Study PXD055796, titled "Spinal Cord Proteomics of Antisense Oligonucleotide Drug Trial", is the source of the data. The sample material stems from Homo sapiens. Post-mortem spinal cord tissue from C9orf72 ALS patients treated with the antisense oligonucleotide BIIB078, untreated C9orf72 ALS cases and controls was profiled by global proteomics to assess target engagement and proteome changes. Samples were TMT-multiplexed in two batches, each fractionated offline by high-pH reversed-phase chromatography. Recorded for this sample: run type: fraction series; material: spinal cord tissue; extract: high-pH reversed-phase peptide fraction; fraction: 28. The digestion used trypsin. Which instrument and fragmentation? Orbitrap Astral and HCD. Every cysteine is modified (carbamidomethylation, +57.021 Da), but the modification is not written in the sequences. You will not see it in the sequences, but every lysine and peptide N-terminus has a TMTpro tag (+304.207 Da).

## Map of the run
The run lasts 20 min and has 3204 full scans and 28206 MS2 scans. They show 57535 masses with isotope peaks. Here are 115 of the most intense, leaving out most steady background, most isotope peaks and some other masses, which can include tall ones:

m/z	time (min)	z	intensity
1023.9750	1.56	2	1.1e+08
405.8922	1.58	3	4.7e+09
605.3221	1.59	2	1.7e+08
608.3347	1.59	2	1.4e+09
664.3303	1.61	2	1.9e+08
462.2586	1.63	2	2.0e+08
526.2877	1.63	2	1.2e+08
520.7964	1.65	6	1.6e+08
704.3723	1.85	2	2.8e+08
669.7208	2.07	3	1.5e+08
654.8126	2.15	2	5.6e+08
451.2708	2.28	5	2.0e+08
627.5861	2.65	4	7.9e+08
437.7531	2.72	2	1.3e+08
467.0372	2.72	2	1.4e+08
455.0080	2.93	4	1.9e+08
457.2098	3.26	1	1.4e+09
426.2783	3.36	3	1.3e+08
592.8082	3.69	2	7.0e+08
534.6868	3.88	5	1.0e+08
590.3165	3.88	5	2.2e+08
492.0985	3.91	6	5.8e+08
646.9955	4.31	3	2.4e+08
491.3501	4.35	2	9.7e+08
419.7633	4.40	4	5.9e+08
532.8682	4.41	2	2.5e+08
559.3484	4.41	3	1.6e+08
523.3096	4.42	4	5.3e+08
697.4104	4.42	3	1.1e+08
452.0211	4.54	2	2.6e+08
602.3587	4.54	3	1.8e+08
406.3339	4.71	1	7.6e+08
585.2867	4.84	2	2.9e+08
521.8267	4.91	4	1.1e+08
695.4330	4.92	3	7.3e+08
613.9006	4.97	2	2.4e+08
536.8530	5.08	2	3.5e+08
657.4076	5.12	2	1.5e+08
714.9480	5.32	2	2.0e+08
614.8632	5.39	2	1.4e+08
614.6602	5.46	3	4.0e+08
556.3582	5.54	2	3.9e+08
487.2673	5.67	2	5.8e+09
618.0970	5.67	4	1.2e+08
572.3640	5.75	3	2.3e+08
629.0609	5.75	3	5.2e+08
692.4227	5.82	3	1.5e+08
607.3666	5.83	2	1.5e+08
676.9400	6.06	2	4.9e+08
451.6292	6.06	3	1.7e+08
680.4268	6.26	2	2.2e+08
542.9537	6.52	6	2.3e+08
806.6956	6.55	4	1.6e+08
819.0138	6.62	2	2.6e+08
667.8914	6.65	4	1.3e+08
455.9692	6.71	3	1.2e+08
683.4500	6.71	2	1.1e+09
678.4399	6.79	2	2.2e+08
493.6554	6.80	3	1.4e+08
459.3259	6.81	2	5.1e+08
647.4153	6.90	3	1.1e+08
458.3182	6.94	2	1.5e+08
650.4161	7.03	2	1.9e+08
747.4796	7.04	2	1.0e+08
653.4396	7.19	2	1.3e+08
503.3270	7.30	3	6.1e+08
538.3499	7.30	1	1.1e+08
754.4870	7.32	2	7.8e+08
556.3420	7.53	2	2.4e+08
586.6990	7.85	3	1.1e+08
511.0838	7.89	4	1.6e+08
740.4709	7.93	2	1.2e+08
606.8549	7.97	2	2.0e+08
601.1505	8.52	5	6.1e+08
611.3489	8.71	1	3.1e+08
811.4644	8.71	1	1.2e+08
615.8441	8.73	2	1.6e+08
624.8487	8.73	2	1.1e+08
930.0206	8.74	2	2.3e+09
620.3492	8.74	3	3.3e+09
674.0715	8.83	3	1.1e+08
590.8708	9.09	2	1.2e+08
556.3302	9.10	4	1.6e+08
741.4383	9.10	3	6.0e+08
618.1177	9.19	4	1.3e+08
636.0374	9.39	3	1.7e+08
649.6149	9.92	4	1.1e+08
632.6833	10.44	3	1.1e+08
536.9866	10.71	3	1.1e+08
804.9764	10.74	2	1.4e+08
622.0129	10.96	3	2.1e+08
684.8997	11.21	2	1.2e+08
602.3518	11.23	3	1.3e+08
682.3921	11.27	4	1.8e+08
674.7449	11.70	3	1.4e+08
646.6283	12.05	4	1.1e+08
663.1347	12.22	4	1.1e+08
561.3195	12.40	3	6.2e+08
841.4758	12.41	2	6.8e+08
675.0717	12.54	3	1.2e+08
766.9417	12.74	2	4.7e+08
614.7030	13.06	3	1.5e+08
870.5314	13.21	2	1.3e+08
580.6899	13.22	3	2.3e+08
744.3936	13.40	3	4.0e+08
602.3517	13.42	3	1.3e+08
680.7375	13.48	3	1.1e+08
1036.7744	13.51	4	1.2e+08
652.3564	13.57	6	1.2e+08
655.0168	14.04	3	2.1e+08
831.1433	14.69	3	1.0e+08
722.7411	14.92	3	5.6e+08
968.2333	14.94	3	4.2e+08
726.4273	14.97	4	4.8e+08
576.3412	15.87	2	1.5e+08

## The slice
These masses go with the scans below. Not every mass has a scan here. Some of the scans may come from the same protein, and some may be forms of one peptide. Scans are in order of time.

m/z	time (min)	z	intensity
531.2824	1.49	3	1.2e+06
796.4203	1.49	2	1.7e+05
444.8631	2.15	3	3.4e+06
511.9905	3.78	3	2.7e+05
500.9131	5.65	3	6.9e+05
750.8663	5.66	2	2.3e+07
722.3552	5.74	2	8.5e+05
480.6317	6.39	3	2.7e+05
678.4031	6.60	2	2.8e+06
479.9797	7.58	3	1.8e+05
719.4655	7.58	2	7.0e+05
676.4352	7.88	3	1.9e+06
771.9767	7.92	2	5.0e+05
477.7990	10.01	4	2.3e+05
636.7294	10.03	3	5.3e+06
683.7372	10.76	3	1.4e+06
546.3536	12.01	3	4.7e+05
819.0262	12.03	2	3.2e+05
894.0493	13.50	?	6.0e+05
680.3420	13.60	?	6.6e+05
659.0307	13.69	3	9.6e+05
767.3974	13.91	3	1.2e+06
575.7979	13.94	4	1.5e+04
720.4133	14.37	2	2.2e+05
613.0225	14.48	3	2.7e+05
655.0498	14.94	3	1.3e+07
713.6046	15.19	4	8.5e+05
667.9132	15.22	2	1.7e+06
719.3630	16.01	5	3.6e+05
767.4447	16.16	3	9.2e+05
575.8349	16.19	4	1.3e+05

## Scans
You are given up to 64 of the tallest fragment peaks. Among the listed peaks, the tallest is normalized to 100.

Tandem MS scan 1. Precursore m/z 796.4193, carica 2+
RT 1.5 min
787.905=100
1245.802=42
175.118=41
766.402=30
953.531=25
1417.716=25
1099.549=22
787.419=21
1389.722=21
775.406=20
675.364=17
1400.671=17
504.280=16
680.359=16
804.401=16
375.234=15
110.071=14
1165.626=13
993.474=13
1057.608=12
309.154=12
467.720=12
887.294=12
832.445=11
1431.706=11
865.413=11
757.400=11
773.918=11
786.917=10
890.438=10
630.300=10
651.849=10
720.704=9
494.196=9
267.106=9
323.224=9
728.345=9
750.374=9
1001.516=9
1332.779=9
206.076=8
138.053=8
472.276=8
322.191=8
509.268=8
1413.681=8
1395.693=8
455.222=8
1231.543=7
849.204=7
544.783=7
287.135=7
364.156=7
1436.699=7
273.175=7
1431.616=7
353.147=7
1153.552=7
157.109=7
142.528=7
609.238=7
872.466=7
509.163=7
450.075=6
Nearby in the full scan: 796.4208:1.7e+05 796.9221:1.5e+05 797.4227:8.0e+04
Proposed peptides:
- SAPDRQEEISR (probable, 90%)
Explained peaks: p-NH3++ at 787.905, y1 at 175.118, b10 at 1417.716, p-H2O++ at 787.419, a10 at 1389.722, b4 at 675.364, b10-NH3 at 1400.671, y4 at 504.280, y3 at 375.234, b7++ at 544.783, y1-H2O at 157.109

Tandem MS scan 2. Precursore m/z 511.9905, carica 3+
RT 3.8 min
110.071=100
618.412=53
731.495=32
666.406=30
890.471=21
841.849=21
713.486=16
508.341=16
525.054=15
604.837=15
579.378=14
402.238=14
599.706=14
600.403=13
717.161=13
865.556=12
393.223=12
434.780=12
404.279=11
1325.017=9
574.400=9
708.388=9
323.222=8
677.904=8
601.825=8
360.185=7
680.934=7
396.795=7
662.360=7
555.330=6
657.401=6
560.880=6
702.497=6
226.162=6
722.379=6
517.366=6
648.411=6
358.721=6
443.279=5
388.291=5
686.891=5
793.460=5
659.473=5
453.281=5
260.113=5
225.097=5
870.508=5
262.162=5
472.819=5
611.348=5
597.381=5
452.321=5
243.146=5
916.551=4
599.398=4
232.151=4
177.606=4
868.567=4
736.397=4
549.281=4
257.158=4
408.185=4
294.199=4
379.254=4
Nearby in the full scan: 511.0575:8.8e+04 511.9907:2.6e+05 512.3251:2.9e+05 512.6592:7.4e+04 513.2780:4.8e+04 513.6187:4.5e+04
Proposed peptides:
- VLTIHSAGK (confident, 99%)
Explained peaks: immonium H at 110.071, b3 at 618.412, b4 at 731.495, y4 at 666.406, b4-H2O at 713.486, y2 at 508.341, y3 at 579.378, y5++ at 402.238, b3-H2O at 600.403, b5++ at 434.780, b1 at 404.279, y1++ at 226.162, b2 at 517.366, int HS at 225.097, y6 at 916.551

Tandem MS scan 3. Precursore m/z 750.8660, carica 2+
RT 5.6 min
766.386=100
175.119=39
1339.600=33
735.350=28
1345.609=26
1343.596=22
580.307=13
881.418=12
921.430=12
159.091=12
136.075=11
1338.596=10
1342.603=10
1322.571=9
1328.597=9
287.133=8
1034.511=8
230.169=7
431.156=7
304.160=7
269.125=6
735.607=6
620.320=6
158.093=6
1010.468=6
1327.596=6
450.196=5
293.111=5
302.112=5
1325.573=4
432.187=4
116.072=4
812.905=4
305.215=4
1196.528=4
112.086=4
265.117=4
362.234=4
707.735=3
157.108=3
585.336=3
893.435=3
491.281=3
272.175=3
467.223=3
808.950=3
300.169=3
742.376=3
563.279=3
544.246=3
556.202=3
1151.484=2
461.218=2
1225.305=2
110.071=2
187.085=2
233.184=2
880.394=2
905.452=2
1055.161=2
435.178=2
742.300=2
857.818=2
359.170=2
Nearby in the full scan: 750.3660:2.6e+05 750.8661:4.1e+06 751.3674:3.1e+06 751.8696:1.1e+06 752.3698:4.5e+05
Proposed peptides:
- GEEDWLYER (confident, 99%)
Explained peaks: y5 at 766.386, y1 at 175.119, b4 at 735.350, y4 at 580.307, y6 at 881.418, b5 at 921.430, immonium W at 159.091, immonium Y at 136.075, y2-NH3 at 287.133, b6 at 1034.511, int EDW at 431.156, y2 at 304.160, b3 at 620.320, y1-NH3 at 158.093, y7 at 1010.468, y3-NH3 at 450.196, int YE at 293.111, int DW at 302.112, tag ion at 305.215, immonium R-NH3 at 112.086, int YE-CO at 265.117, b1 at 362.234, y1-H2O at 157.108, a5 at 893.435, b2 at 491.281, int WL-CO at 272.175, y3 at 467.223, int WL at 300.169, y4-NH3 at 563.279

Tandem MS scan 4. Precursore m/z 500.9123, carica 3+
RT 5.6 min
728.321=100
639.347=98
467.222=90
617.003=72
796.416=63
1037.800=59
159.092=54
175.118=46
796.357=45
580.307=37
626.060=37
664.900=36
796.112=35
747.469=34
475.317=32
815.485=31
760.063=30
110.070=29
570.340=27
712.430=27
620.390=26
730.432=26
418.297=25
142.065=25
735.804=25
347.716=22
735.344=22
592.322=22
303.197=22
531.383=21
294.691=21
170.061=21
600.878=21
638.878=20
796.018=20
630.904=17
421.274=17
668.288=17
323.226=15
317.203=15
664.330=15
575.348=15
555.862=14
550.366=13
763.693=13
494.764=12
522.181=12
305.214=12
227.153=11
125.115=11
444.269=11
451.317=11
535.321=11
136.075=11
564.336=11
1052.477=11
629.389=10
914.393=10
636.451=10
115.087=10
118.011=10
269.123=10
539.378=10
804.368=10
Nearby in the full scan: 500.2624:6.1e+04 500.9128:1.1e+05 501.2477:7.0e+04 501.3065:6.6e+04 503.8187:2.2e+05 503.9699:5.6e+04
The same neutral mass as scan 3, at another charge and at about the same time. The peaks in common include scan 3's b4, y1, y3 and y4.
Proposed peptides:
- GEEDWLYER (probable, 95%)
Explained peaks: y3 at 467.222, immonium W at 159.092, y1 at 175.118, y4 at 580.307, b4 at 735.344, a3 at 592.322, tag ion at 305.214, immonium Y at 136.075

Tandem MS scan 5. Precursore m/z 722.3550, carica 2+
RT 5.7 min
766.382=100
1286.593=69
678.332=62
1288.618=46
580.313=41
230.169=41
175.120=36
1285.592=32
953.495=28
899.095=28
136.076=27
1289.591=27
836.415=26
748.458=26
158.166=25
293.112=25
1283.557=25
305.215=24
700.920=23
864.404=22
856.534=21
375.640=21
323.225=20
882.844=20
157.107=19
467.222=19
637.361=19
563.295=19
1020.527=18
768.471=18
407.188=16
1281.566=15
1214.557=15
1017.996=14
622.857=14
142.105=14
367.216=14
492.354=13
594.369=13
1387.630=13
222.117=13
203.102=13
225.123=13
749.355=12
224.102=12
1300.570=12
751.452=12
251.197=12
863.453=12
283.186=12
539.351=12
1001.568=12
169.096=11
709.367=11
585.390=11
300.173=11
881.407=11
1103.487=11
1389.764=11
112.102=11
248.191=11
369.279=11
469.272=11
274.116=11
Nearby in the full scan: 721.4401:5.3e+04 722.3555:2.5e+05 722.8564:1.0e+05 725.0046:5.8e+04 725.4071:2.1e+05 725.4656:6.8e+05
Against scan 4, this peptide measures about 57.02 Da lighter. The peaks in common include that scan's y1, y3 and y4. Moved by the same mass: that scan's b4 to 678.332 (b3 here).
Proposed peptides:
- EEDWLYER (confident, 98%)
Explained peaks: y5 at 766.382, b3 at 678.332, y4 at 580.313, y1 at 175.120, immonium Y at 136.076, tag ion at 305.215, b4 at 864.404, y1-H2O at 157.107, y3 at 467.222, b2 at 563.295, y5-NH3 at 749.355, y6 at 881.407

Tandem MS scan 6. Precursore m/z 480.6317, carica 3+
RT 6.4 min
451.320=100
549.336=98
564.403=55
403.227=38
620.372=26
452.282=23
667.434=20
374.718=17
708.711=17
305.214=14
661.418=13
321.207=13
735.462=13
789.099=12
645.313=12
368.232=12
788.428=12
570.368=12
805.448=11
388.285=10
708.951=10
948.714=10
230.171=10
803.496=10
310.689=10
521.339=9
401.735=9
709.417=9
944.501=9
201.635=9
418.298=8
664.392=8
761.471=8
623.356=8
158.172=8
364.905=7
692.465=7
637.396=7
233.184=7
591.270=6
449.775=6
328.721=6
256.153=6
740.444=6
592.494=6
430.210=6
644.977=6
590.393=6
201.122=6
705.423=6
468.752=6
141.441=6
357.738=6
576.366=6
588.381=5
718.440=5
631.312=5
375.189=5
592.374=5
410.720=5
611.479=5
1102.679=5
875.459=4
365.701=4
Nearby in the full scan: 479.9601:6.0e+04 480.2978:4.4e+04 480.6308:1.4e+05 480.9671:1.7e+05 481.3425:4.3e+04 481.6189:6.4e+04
Proposed peptides:
- PFAQGALK (confident, 99%)
Explained peaks: y1 at 451.320, b2 at 549.336, y2 at 564.403, b3 at 620.372, tag ion at 305.214, b5-NH3 at 788.428, b5 at 805.448, y5-NH3 at 803.496, a2 at 521.339, y4 at 692.465, a3 at 592.374

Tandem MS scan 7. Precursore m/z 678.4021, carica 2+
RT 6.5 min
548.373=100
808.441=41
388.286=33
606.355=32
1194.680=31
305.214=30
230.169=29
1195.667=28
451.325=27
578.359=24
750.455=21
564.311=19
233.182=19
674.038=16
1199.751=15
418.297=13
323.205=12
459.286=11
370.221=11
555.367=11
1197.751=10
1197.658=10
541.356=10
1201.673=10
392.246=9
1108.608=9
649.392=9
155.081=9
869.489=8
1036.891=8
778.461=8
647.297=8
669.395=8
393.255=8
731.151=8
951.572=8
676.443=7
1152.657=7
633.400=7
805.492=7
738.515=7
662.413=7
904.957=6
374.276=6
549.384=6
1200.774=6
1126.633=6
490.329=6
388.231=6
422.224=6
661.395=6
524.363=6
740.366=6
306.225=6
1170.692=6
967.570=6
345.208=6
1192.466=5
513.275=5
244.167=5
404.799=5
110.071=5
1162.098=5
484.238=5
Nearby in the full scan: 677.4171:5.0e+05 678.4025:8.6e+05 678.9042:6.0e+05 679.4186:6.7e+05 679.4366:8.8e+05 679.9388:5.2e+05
Proposed peptides:
- PGFAMPK (likely, 80%)
Explained peaks: y2 at 548.373, b5 at 808.441, b3 at 606.355, tag ion at 305.214, y1 at 451.325, a3 at 578.359, y4 at 750.455, b2 at 459.286, p-H2O++ at 669.395, a1 at 374.276

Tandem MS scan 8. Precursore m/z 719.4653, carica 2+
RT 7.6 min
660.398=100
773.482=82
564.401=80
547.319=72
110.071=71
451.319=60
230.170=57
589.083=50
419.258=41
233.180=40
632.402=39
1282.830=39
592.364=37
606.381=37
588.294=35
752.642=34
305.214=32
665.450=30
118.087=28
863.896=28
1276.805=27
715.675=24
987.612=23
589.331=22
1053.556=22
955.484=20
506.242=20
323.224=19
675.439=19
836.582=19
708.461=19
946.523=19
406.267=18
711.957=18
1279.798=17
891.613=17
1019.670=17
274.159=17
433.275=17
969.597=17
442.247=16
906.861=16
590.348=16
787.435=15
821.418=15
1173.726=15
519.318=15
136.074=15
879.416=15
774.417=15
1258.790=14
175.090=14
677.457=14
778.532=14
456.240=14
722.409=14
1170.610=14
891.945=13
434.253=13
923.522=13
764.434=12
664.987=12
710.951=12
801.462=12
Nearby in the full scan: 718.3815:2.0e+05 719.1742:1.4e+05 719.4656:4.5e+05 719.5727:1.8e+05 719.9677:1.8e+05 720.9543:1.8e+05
Proposed peptides:
- NQLLTLK (confident, 99%)
Explained peaks: b3 at 660.398, b4 at 773.482, y2 at 564.401, b2 at 547.319, y1 at 451.319, b1 at 419.258, a3 at 632.402, tag ion at 305.214, y3 at 665.450, b6 at 987.612, y5 at 891.613, y6 at 1019.670, b6-H2O at 969.597, a2 at 519.318, y4 at 778.532, p-NH3++ at 710.951

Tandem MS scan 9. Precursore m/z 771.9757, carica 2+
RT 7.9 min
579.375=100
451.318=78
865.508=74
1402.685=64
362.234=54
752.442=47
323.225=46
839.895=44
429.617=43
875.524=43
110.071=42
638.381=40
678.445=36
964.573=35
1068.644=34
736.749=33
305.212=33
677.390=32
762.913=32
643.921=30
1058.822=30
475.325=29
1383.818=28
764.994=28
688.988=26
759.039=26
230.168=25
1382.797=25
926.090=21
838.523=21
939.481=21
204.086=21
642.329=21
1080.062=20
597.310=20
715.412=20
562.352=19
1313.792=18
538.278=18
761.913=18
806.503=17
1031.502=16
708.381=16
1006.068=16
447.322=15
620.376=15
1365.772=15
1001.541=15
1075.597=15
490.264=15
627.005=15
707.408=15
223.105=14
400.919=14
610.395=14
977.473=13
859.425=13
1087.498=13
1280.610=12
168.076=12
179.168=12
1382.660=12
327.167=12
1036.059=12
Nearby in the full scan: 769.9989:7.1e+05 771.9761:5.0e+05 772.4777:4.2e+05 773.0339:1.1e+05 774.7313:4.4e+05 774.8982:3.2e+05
Proposed peptides:
- GIYNLVQK (confident, 99%)
Explained peaks: y2 at 579.375, y1 at 451.318, b5 at 865.508, b1 at 362.234, b3 at 638.381, y3 at 678.445, b6 at 964.573, tag ion at 305.212, y2-NH3 at 562.352, a2 at 447.322, b3-H2O at 620.376, b7-NH3 at 1075.597, int YNLV at 490.264

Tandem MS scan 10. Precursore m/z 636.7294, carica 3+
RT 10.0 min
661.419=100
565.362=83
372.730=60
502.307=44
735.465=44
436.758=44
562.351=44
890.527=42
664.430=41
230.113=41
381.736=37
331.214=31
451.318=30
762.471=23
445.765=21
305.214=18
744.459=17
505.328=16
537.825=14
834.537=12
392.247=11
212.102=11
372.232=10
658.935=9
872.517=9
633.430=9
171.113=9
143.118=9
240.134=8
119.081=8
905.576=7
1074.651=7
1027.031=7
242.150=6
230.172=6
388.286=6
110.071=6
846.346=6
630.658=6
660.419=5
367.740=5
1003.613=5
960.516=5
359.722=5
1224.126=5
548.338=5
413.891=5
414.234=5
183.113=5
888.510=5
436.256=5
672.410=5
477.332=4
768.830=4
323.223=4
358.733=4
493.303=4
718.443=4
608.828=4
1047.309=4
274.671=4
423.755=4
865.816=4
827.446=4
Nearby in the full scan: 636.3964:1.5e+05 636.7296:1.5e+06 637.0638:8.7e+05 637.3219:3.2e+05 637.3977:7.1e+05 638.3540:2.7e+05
Proposed peptides:
- SLGVTQLAVAVNK (confident, 99%)
Explained peaks: b4 at 661.419, y2 at 565.362, y4 at 735.465, b3 at 562.351, b6 at 890.527, y3 at 664.430, int TQ at 230.113, y1 at 451.318, b5 at 762.471, tag ion at 305.214, b5-H2O at 744.459, b2 at 505.328, y5 at 834.537, b1 at 392.247, int TQ-H2O at 212.102, b6-H2O at 872.517, a4 at 633.430, int LG at 171.113, int LG-CO at 143.118, y6 at 905.576, b8 at 1074.651, int QL at 242.150, b7 at 1003.613, y4-NH3++ at 359.722, y2-NH3 at 548.338, int TQLA at 414.234, a2 at 477.332, y4-NH3 at 718.443, y2-NH3++ at 274.671

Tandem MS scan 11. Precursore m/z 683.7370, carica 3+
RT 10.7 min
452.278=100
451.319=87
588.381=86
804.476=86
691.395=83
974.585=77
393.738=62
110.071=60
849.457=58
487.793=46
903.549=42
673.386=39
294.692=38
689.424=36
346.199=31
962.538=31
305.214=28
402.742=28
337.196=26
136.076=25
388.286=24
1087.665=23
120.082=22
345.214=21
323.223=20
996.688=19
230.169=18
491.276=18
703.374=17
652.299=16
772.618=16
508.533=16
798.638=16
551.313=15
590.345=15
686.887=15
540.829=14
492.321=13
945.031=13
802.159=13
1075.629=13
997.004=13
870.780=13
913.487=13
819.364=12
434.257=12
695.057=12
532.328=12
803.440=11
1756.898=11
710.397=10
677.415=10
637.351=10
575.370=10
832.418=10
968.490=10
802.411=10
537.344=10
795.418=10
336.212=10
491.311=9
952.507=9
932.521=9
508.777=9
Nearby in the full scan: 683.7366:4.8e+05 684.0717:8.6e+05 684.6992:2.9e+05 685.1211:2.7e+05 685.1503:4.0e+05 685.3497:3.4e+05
Proposed peptides:
- EGVTLVAILCTHK (confident, 99%)
Explained peaks: y1 at 451.319, y2 at 588.381, b5 at 804.476, b4 at 691.395, b7 at 974.585, immonium H at 110.071, y4 at 849.457, b6 at 903.549, b4-H2O at 673.386, y2++ at 294.692, y3 at 689.424, y5 at 962.538, tag ion at 305.214, b8 at 1087.665, y3++ at 345.214, b2 at 491.276, b3 at 590.345, y6 at 1075.629, b1 at 434.257, y4-NH3 at 832.418, y3-H2O++ at 336.212

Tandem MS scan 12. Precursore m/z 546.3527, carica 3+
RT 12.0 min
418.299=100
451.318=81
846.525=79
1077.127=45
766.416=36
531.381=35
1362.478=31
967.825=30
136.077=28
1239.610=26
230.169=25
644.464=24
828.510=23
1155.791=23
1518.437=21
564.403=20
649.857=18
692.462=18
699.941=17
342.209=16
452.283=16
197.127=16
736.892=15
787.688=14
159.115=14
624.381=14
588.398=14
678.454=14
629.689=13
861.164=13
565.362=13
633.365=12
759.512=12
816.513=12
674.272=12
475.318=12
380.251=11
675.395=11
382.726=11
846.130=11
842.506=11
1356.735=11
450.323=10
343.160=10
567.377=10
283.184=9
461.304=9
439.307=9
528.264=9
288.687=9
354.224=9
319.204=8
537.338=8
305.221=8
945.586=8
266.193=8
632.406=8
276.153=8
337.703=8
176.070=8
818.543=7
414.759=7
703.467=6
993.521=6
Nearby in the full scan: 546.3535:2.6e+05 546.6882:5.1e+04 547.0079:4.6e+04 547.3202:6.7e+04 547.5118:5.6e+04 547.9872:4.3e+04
Proposed peptides:
- ILLDSVQLK (confident, 99%)
Explained peaks: b1 at 418.299, y1 at 451.318, b5 at 846.525, b2 at 531.381, b3 at 644.464, b5-H2O at 828.510, y2 at 564.403, y3 at 692.462, b6 at 945.586

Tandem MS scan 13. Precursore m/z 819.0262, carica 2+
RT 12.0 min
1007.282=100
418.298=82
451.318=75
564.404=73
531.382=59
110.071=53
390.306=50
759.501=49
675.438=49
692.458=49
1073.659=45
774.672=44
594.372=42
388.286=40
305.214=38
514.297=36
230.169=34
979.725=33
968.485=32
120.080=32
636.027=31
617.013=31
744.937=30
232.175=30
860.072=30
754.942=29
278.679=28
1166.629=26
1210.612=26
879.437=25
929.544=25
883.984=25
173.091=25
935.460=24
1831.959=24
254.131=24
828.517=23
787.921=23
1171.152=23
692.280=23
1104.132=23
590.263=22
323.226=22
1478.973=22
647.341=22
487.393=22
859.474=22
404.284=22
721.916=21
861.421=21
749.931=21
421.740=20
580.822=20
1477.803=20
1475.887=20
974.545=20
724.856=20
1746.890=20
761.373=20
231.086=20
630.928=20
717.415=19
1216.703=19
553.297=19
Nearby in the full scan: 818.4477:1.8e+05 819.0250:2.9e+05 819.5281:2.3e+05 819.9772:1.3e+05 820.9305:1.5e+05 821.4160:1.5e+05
Same neutral mass as scan 12, in a different charge state and at about the same time. Recurring here: that scan's b1, b2, y1, y2 and y3.
Proposed peptides:
- ILLDSVQLK (confident, 99%)
Explained peaks: b1 at 418.298, y1 at 451.318, y2 at 564.404, b2 at 531.382, a1 at 390.306, b4 at 759.501, y3-NH3 at 675.438, y3 at 692.458, b7 at 1073.659, tag ion at 305.214, b5-H2O at 828.517

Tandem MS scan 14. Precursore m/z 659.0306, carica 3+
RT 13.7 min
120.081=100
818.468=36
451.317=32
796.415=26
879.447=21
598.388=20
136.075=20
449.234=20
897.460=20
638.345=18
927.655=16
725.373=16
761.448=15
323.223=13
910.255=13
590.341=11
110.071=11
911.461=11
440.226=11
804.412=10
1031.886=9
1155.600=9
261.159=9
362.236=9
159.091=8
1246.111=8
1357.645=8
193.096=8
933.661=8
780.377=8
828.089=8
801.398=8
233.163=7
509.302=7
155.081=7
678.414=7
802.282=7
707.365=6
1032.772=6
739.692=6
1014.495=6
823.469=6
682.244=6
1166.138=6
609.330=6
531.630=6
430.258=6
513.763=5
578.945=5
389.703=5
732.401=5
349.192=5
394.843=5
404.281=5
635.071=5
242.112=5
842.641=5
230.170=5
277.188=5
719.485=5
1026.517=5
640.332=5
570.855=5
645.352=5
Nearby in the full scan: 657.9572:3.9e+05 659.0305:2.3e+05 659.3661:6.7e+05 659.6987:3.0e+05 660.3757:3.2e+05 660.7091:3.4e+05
Proposed peptides:
- GFESATFLGYFK (confident, 99%)
Explained peaks: immonium F at 120.081, y4 at 818.468, y1 at 451.317, b5 at 796.415, b6-H2O at 879.447, y2 at 598.388, immonium Y at 136.075, b6 at 897.460, b3 at 638.345, b4 at 725.373, y3 at 761.448, y7++ at 590.341, int FL at 261.159, b1 at 362.236, int FL-CO at 233.163, b2 at 509.302, b4-H2O at 707.365, b7-H2O at 1026.517

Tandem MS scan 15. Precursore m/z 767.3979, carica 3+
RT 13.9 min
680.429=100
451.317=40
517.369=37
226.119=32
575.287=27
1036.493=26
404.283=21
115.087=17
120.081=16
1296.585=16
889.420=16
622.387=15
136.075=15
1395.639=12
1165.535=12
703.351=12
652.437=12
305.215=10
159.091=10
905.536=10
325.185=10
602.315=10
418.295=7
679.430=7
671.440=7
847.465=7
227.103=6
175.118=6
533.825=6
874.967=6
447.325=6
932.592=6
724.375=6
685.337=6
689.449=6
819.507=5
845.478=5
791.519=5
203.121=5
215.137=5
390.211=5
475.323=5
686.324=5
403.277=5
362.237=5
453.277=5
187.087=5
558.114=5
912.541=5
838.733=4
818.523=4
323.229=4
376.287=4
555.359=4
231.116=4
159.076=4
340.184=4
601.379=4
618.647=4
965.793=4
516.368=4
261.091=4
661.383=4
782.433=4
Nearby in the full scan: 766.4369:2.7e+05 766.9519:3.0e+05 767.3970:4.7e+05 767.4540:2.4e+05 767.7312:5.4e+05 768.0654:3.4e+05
Proposed peptides:
- VLYPQVMEFWQGQTNR (confident, 99%)
Explained peaks: b3 at 680.429, b2 at 517.369, int PQ at 226.119, y5 at 575.287, y8 at 1036.493, b1 at 404.283, immonium F at 120.081, y10 at 1296.585, y7 at 889.420, immonium Y at 136.075, y11 at 1395.639, y9 at 1165.535, y6 at 703.351, a3 at 652.437, tag ion at 305.215, immonium W at 159.091, b5 at 905.536, int PQV at 325.185, y1 at 175.118, y6-H2O at 685.337, int VM-CO at 203.121, y3 at 390.211, y6-NH3 at 686.324, a1 at 376.287, int VM at 231.116, int ME at 261.091

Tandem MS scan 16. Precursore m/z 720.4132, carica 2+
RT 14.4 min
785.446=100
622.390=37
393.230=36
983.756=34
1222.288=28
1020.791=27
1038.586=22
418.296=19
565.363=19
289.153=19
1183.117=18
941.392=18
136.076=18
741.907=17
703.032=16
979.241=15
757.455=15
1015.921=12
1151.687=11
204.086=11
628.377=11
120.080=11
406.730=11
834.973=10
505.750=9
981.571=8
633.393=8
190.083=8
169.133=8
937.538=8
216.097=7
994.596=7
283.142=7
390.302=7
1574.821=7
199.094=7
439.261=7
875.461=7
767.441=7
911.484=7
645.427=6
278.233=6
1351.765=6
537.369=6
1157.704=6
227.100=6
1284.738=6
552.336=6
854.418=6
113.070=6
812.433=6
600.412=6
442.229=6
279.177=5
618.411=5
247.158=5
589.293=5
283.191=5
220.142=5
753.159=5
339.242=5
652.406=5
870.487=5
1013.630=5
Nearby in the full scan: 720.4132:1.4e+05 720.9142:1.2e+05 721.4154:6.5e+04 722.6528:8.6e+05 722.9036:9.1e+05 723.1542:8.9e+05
Proposed peptides:
- IFGYPVGIVGN (confident, 99%)
Explained peaks: b4 at 785.446, b3 at 622.390, b7 at 1038.586, b1 at 418.296, b2 at 565.363, y3 at 289.153, immonium Y at 136.076, a4 at 757.455, b8 at 1151.687, immonium F at 120.080, b6 at 981.571, y2 at 190.083, a1 at 390.302, y9 at 875.461, b4-H2O at 767.441, a2 at 537.369, y5-NH3 at 442.229

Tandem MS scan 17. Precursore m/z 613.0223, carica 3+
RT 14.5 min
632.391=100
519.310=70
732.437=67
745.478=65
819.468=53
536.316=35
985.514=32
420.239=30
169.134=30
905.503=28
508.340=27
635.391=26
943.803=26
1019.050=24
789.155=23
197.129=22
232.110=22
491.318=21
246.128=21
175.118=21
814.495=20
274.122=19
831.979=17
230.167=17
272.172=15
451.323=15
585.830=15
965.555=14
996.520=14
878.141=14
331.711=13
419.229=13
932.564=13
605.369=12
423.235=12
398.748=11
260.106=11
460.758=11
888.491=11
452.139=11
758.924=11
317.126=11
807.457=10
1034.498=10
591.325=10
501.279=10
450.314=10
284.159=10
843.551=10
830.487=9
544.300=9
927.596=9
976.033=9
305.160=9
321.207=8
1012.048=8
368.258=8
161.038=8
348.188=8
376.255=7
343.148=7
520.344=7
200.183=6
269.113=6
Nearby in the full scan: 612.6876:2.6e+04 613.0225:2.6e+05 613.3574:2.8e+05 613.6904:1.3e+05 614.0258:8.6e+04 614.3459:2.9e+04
Proposed peptides:
- DVILCISPVITFR (confident, 99%)
Explained peaks: b3 at 632.391, b2 at 519.310, y6 at 732.437, b4 at 745.478, y7 at 819.468, y4 at 536.316, b1 at 420.239, int PV-CO at 169.134, b5 at 905.503, y5 at 635.391, int PV at 197.129, a2 at 491.318, int LC-CO at 246.128, y1 at 175.118, int LC at 274.122, y8 at 932.564, y3 at 423.235, int SPV at 284.159, y2-NH3 at 305.160

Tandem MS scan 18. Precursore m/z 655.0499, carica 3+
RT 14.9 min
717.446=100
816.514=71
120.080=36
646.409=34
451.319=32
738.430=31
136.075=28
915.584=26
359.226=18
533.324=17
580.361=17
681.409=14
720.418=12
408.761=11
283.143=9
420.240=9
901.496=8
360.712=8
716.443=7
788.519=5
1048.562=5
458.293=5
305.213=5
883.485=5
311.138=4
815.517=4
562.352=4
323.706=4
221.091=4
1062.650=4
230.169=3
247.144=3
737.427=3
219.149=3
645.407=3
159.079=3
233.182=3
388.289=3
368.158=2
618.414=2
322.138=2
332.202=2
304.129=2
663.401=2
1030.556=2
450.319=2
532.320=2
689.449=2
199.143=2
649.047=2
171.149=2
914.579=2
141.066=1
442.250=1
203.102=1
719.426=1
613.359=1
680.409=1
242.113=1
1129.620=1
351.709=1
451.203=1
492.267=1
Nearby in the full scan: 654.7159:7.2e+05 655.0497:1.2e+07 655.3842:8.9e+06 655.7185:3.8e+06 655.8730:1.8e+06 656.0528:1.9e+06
Proposed peptides:
- DLLAVVFYGTEK (confident, 99%)
Explained peaks: b4 at 717.446, b5 at 816.514, immonium F at 120.080, b3 at 646.409, y1 at 451.319, y4 at 738.430, immonium Y at 136.075, b6 at 915.584, b2 at 533.324, y2 at 580.361, y3 at 681.409, y4-H2O at 720.418, int FY-CO at 283.143, b1 at 420.240, y5 at 901.496, y4-H2O++ at 360.712, a5 at 788.519, y6 at 1048.562, tag ion at 305.213, y5-H2O at 883.485, int FY at 311.138, y2-H2O at 562.352, int YG at 221.091, b7 at 1062.650, int VF at 247.144, int VF-CO at 219.149, int FYG at 368.158, a3 at 618.414, int YGT at 322.138, y3-H2O++ at 332.202, int YGT-H2O at 304.129, y3-H2O at 663.401, y6-H2O at 1030.556, a4 at 689.449, int VV at 199.143, p-H2O+++ at 649.047, int VV-CO at 171.149, y7-H2O at 1129.620

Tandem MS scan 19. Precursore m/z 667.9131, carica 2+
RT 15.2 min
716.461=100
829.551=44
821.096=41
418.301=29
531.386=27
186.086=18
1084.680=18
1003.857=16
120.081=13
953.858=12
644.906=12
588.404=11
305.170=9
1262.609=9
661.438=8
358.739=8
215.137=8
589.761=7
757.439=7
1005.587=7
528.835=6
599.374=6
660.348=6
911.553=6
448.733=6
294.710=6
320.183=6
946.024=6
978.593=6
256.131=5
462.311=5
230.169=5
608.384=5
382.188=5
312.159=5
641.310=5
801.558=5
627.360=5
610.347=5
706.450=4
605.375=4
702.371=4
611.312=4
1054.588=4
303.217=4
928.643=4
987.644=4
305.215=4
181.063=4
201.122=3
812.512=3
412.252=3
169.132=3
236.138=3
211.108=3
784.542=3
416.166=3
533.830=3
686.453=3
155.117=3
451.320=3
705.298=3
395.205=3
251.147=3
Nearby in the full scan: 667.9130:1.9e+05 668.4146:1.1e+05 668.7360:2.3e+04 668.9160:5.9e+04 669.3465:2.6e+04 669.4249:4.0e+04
Proposed peptides:
- LIGQIVSSIT (confident, 99%)
Explained peaks: b4 at 716.461, b5 at 829.551, b1 at 418.301, b2 at 531.386, b8-H2O at 1084.680, b3 at 588.404, y2-H2O at 215.137, y3 at 320.183, a5 at 801.558, tag ion at 305.215

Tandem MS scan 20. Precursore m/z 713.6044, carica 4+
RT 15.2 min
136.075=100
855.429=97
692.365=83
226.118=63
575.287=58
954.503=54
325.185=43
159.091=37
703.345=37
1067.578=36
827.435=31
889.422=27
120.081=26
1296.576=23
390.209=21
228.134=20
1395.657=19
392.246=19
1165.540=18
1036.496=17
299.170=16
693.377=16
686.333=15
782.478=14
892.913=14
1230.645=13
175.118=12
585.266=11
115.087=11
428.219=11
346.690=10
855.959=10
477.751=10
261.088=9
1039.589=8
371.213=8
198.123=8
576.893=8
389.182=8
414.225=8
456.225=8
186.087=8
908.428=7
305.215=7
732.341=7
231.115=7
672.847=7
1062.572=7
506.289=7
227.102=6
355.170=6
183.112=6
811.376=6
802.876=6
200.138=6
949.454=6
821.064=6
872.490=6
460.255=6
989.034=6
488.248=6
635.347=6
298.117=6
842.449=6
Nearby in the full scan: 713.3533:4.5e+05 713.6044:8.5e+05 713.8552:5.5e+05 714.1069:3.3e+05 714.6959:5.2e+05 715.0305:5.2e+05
Proposed peptides:
- SWGGYVLYPQVMEFWQGQTNR selected as M+1 (confident, 99%)
Explained peaks: immonium Y at 136.075, b5 at 855.429, b4 at 692.365, int PQ at 226.118, y5 at 575.287, b6 at 954.503, int PQV at 325.185, immonium W at 159.091, y6 at 703.345, b7 at 1067.578, a5 at 827.435, y7 at 889.422, immonium F at 120.081, y10 at 1296.576, y3 at 390.209, int QV at 228.134, y11 at 1395.657, b1 at 392.246, y9 at 1165.540, y8 at 1036.496, y6-NH3 at 686.333, b8 at 1230.645, y1 at 175.118, int PQVME at 585.266, int ME at 261.088, a7 at 1039.589, int PQ-CO at 198.123, int YPQ at 389.182, int PQVM at 456.225, int QG at 186.087, tag ion at 305.215, int PQVMEF at 732.341, int VM at 231.115, int QV-CO at 200.138, int YPQV at 488.248, b3 at 635.347

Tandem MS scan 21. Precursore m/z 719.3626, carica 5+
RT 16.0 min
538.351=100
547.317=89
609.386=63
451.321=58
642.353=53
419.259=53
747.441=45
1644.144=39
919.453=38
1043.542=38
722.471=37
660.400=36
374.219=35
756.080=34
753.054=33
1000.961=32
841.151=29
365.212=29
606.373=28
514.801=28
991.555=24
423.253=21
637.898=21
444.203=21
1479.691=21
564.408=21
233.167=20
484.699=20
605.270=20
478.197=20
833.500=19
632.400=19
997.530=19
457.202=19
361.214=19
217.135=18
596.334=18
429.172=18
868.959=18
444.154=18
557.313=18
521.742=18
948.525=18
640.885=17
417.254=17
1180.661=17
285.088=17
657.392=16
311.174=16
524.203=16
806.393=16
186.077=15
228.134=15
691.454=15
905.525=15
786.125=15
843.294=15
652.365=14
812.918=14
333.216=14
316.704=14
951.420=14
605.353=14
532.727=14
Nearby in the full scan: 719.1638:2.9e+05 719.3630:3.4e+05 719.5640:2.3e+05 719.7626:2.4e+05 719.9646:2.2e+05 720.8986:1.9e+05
Proposed peptides:
- NQISPFISQMCNMLGLGDMNADQLASK selected as M+1 (probable, 85%)
Explained peaks: y2 at 538.351, b2 at 547.317, y3 at 609.386, y1 at 451.321, b1 at 419.259, b4 at 747.441, y4 at 722.471, b3 at 660.400, b6 at 991.555, y5-NH3 at 833.500, a3 at 632.400, int NADQ at 429.172, y14++ at 868.959, y6-NH3 at 948.525, y5-NH3++ at 417.254, int GLG at 228.134

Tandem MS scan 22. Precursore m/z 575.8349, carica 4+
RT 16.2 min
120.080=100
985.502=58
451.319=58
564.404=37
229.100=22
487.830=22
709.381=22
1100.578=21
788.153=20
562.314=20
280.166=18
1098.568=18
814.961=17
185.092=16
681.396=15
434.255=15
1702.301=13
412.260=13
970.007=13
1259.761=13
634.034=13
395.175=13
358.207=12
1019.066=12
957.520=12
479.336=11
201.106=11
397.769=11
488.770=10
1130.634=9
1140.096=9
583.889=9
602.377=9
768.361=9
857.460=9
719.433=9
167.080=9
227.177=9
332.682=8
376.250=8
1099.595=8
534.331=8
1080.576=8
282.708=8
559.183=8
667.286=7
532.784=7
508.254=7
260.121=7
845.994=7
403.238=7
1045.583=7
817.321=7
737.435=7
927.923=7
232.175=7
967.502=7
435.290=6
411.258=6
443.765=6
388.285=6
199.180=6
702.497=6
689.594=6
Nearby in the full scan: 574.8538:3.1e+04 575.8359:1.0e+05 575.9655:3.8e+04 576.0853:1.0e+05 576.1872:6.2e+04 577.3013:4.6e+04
Proposed peptides:
- EQFFEIPMPSIILK (confident, 99%)
Explained peaks: immonium F at 120.080, b5 at 985.502, y1 at 451.319, y2 at 564.404, int PM at 229.100, y6++ at 487.830, b3 at 709.381, b2 at 562.314, b6 at 1098.568, int PS at 185.092, a3 at 681.396, b1 at 434.255, int PM-CO at 201.106, int PS-H2O at 167.080, int II at 227.177, b6-H2O at 1080.576, y2++ at 282.708, int PSII at 411.258, int II-CO at 199.180

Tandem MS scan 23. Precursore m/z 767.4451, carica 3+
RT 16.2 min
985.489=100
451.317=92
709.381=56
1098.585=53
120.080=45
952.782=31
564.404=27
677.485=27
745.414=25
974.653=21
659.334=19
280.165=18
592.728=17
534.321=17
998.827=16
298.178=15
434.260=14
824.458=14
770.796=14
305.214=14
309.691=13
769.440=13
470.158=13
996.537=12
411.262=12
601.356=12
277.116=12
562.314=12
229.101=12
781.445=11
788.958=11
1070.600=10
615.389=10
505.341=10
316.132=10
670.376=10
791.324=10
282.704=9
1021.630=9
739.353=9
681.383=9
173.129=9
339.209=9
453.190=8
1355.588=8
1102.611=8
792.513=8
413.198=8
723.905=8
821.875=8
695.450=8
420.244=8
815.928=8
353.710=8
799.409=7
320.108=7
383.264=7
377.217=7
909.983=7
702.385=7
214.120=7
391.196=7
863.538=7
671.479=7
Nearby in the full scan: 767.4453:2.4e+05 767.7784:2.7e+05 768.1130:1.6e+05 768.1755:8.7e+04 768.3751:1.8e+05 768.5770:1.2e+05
Same neutral mass as scan 22, in a different charge state and at about the same time. Recurring here: scan 22's b1, b2, b3, b5, b6, y1, y2 and y2++.
Proposed peptides:
- EQFFEIPMPSIILK (confident, 99%)
Explained peaks: b5 at 985.489, y1 at 451.317, b3 at 709.381, b6 at 1098.585, immonium F at 120.080, y2 at 564.404, y3 at 677.485, y6 at 974.653, a2 at 534.321, b1 at 434.260, tag ion at 305.214, int FE at 277.116, b2 at 562.314, int PM at 229.101, int MPS at 316.132, y2++ at 282.704, a3 at 681.383

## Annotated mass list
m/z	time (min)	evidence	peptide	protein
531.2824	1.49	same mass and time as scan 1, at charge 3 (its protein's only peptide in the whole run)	SAPDRQEEISR	AGO4 (or a close relative) (rests on one peptide)
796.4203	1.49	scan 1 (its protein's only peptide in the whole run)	SAPDRQEEISR	AGO4 (or a close relative) (rests on one peptide)
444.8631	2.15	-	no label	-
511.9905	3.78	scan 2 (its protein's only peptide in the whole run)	VLTIHSAGK	PARP16 (rests on one peptide)
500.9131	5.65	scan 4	GEEDWLYER	PNPO
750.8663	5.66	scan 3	GEEDWLYER	PNPO
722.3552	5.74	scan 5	EEDWLYER	PNPO
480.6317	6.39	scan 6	PFAQGALK	GSN
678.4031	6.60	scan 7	PGFAMPK (uncertain)	AHNAK2, if the peptide is right
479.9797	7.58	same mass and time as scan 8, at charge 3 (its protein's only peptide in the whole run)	NQLLTLK	TBCE (rests on one peptide)
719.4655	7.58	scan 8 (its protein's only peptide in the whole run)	NQLLTLK	TBCE (rests on one peptide)
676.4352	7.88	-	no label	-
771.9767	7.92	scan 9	GIYNLVQK	XRCC6
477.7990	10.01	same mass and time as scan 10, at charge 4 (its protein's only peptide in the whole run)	SLGVTQLAVAVNK	HBS1L (rests on one peptide)
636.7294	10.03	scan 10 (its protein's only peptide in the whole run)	SLGVTQLAVAVNK	HBS1L (rests on one peptide)
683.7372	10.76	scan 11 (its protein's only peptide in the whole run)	EGVTLVAILCTHK	PNKD (rests on one peptide)
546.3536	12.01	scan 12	ILLDSVQLK	PIKFYVE
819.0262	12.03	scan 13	ILLDSVQLK	PIKFYVE
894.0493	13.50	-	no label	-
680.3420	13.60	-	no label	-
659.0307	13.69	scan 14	GFESATFLGYFK	GSN
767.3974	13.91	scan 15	VLYPQVMEFWQGQTNR	PNPO
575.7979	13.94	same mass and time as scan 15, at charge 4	VLYPQVMEFWQGQTNR	PNPO
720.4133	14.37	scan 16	IFGYPVGIVGN	MCCC2
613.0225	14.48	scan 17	DVILCISPVITFR	PIKFYVE
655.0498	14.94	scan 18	DLLAVVFYGTEK	XRCC6
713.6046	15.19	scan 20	SWGGYVLYPQVMEFWQGQTNR selected as M+1	PNPO
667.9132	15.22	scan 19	LIGQIVSSIT	TUBA1A (or a close relative)
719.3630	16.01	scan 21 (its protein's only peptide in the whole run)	NQISPFISQMCNMLGLGDMNADQLASK selected as M+1	GET3 (rests on one peptide)
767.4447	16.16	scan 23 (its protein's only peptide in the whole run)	EQFFEIPMPSIILK	GDPD1 (rests on one peptide)
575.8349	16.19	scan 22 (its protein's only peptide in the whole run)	EQFFEIPMPSIILK	GDPD1 (rests on one peptide)

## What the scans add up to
- Scans 3, 4, 5, 15 and 20: 4 peptides of Pyridoxine-5'-phosphate oxidase (PNPO, Q9NVS9). These scans cover residues 205-225 and 250-258 of its 261 residues.
- Scans 6 and 14: 2 peptides of Gelsolin (GSN, P06396). These scans cover residues 151-162 and 320-327 of its 782 residues.
- Scans 9 and 18: 2 peptides of X-ray repair cross-complementing protein 6 (XRCC6, P12956). These scans cover residues 81-92 and 272-279 of its 609 residues.
- Scans 12, 13 and 17: 2 peptides of 1-phosphatidylinositol 3-phosphate 5-kinase (PIKFYVE, Q9Y2I7). These scans cover residues 348-356 and 1051-1063 of its 2098 residues.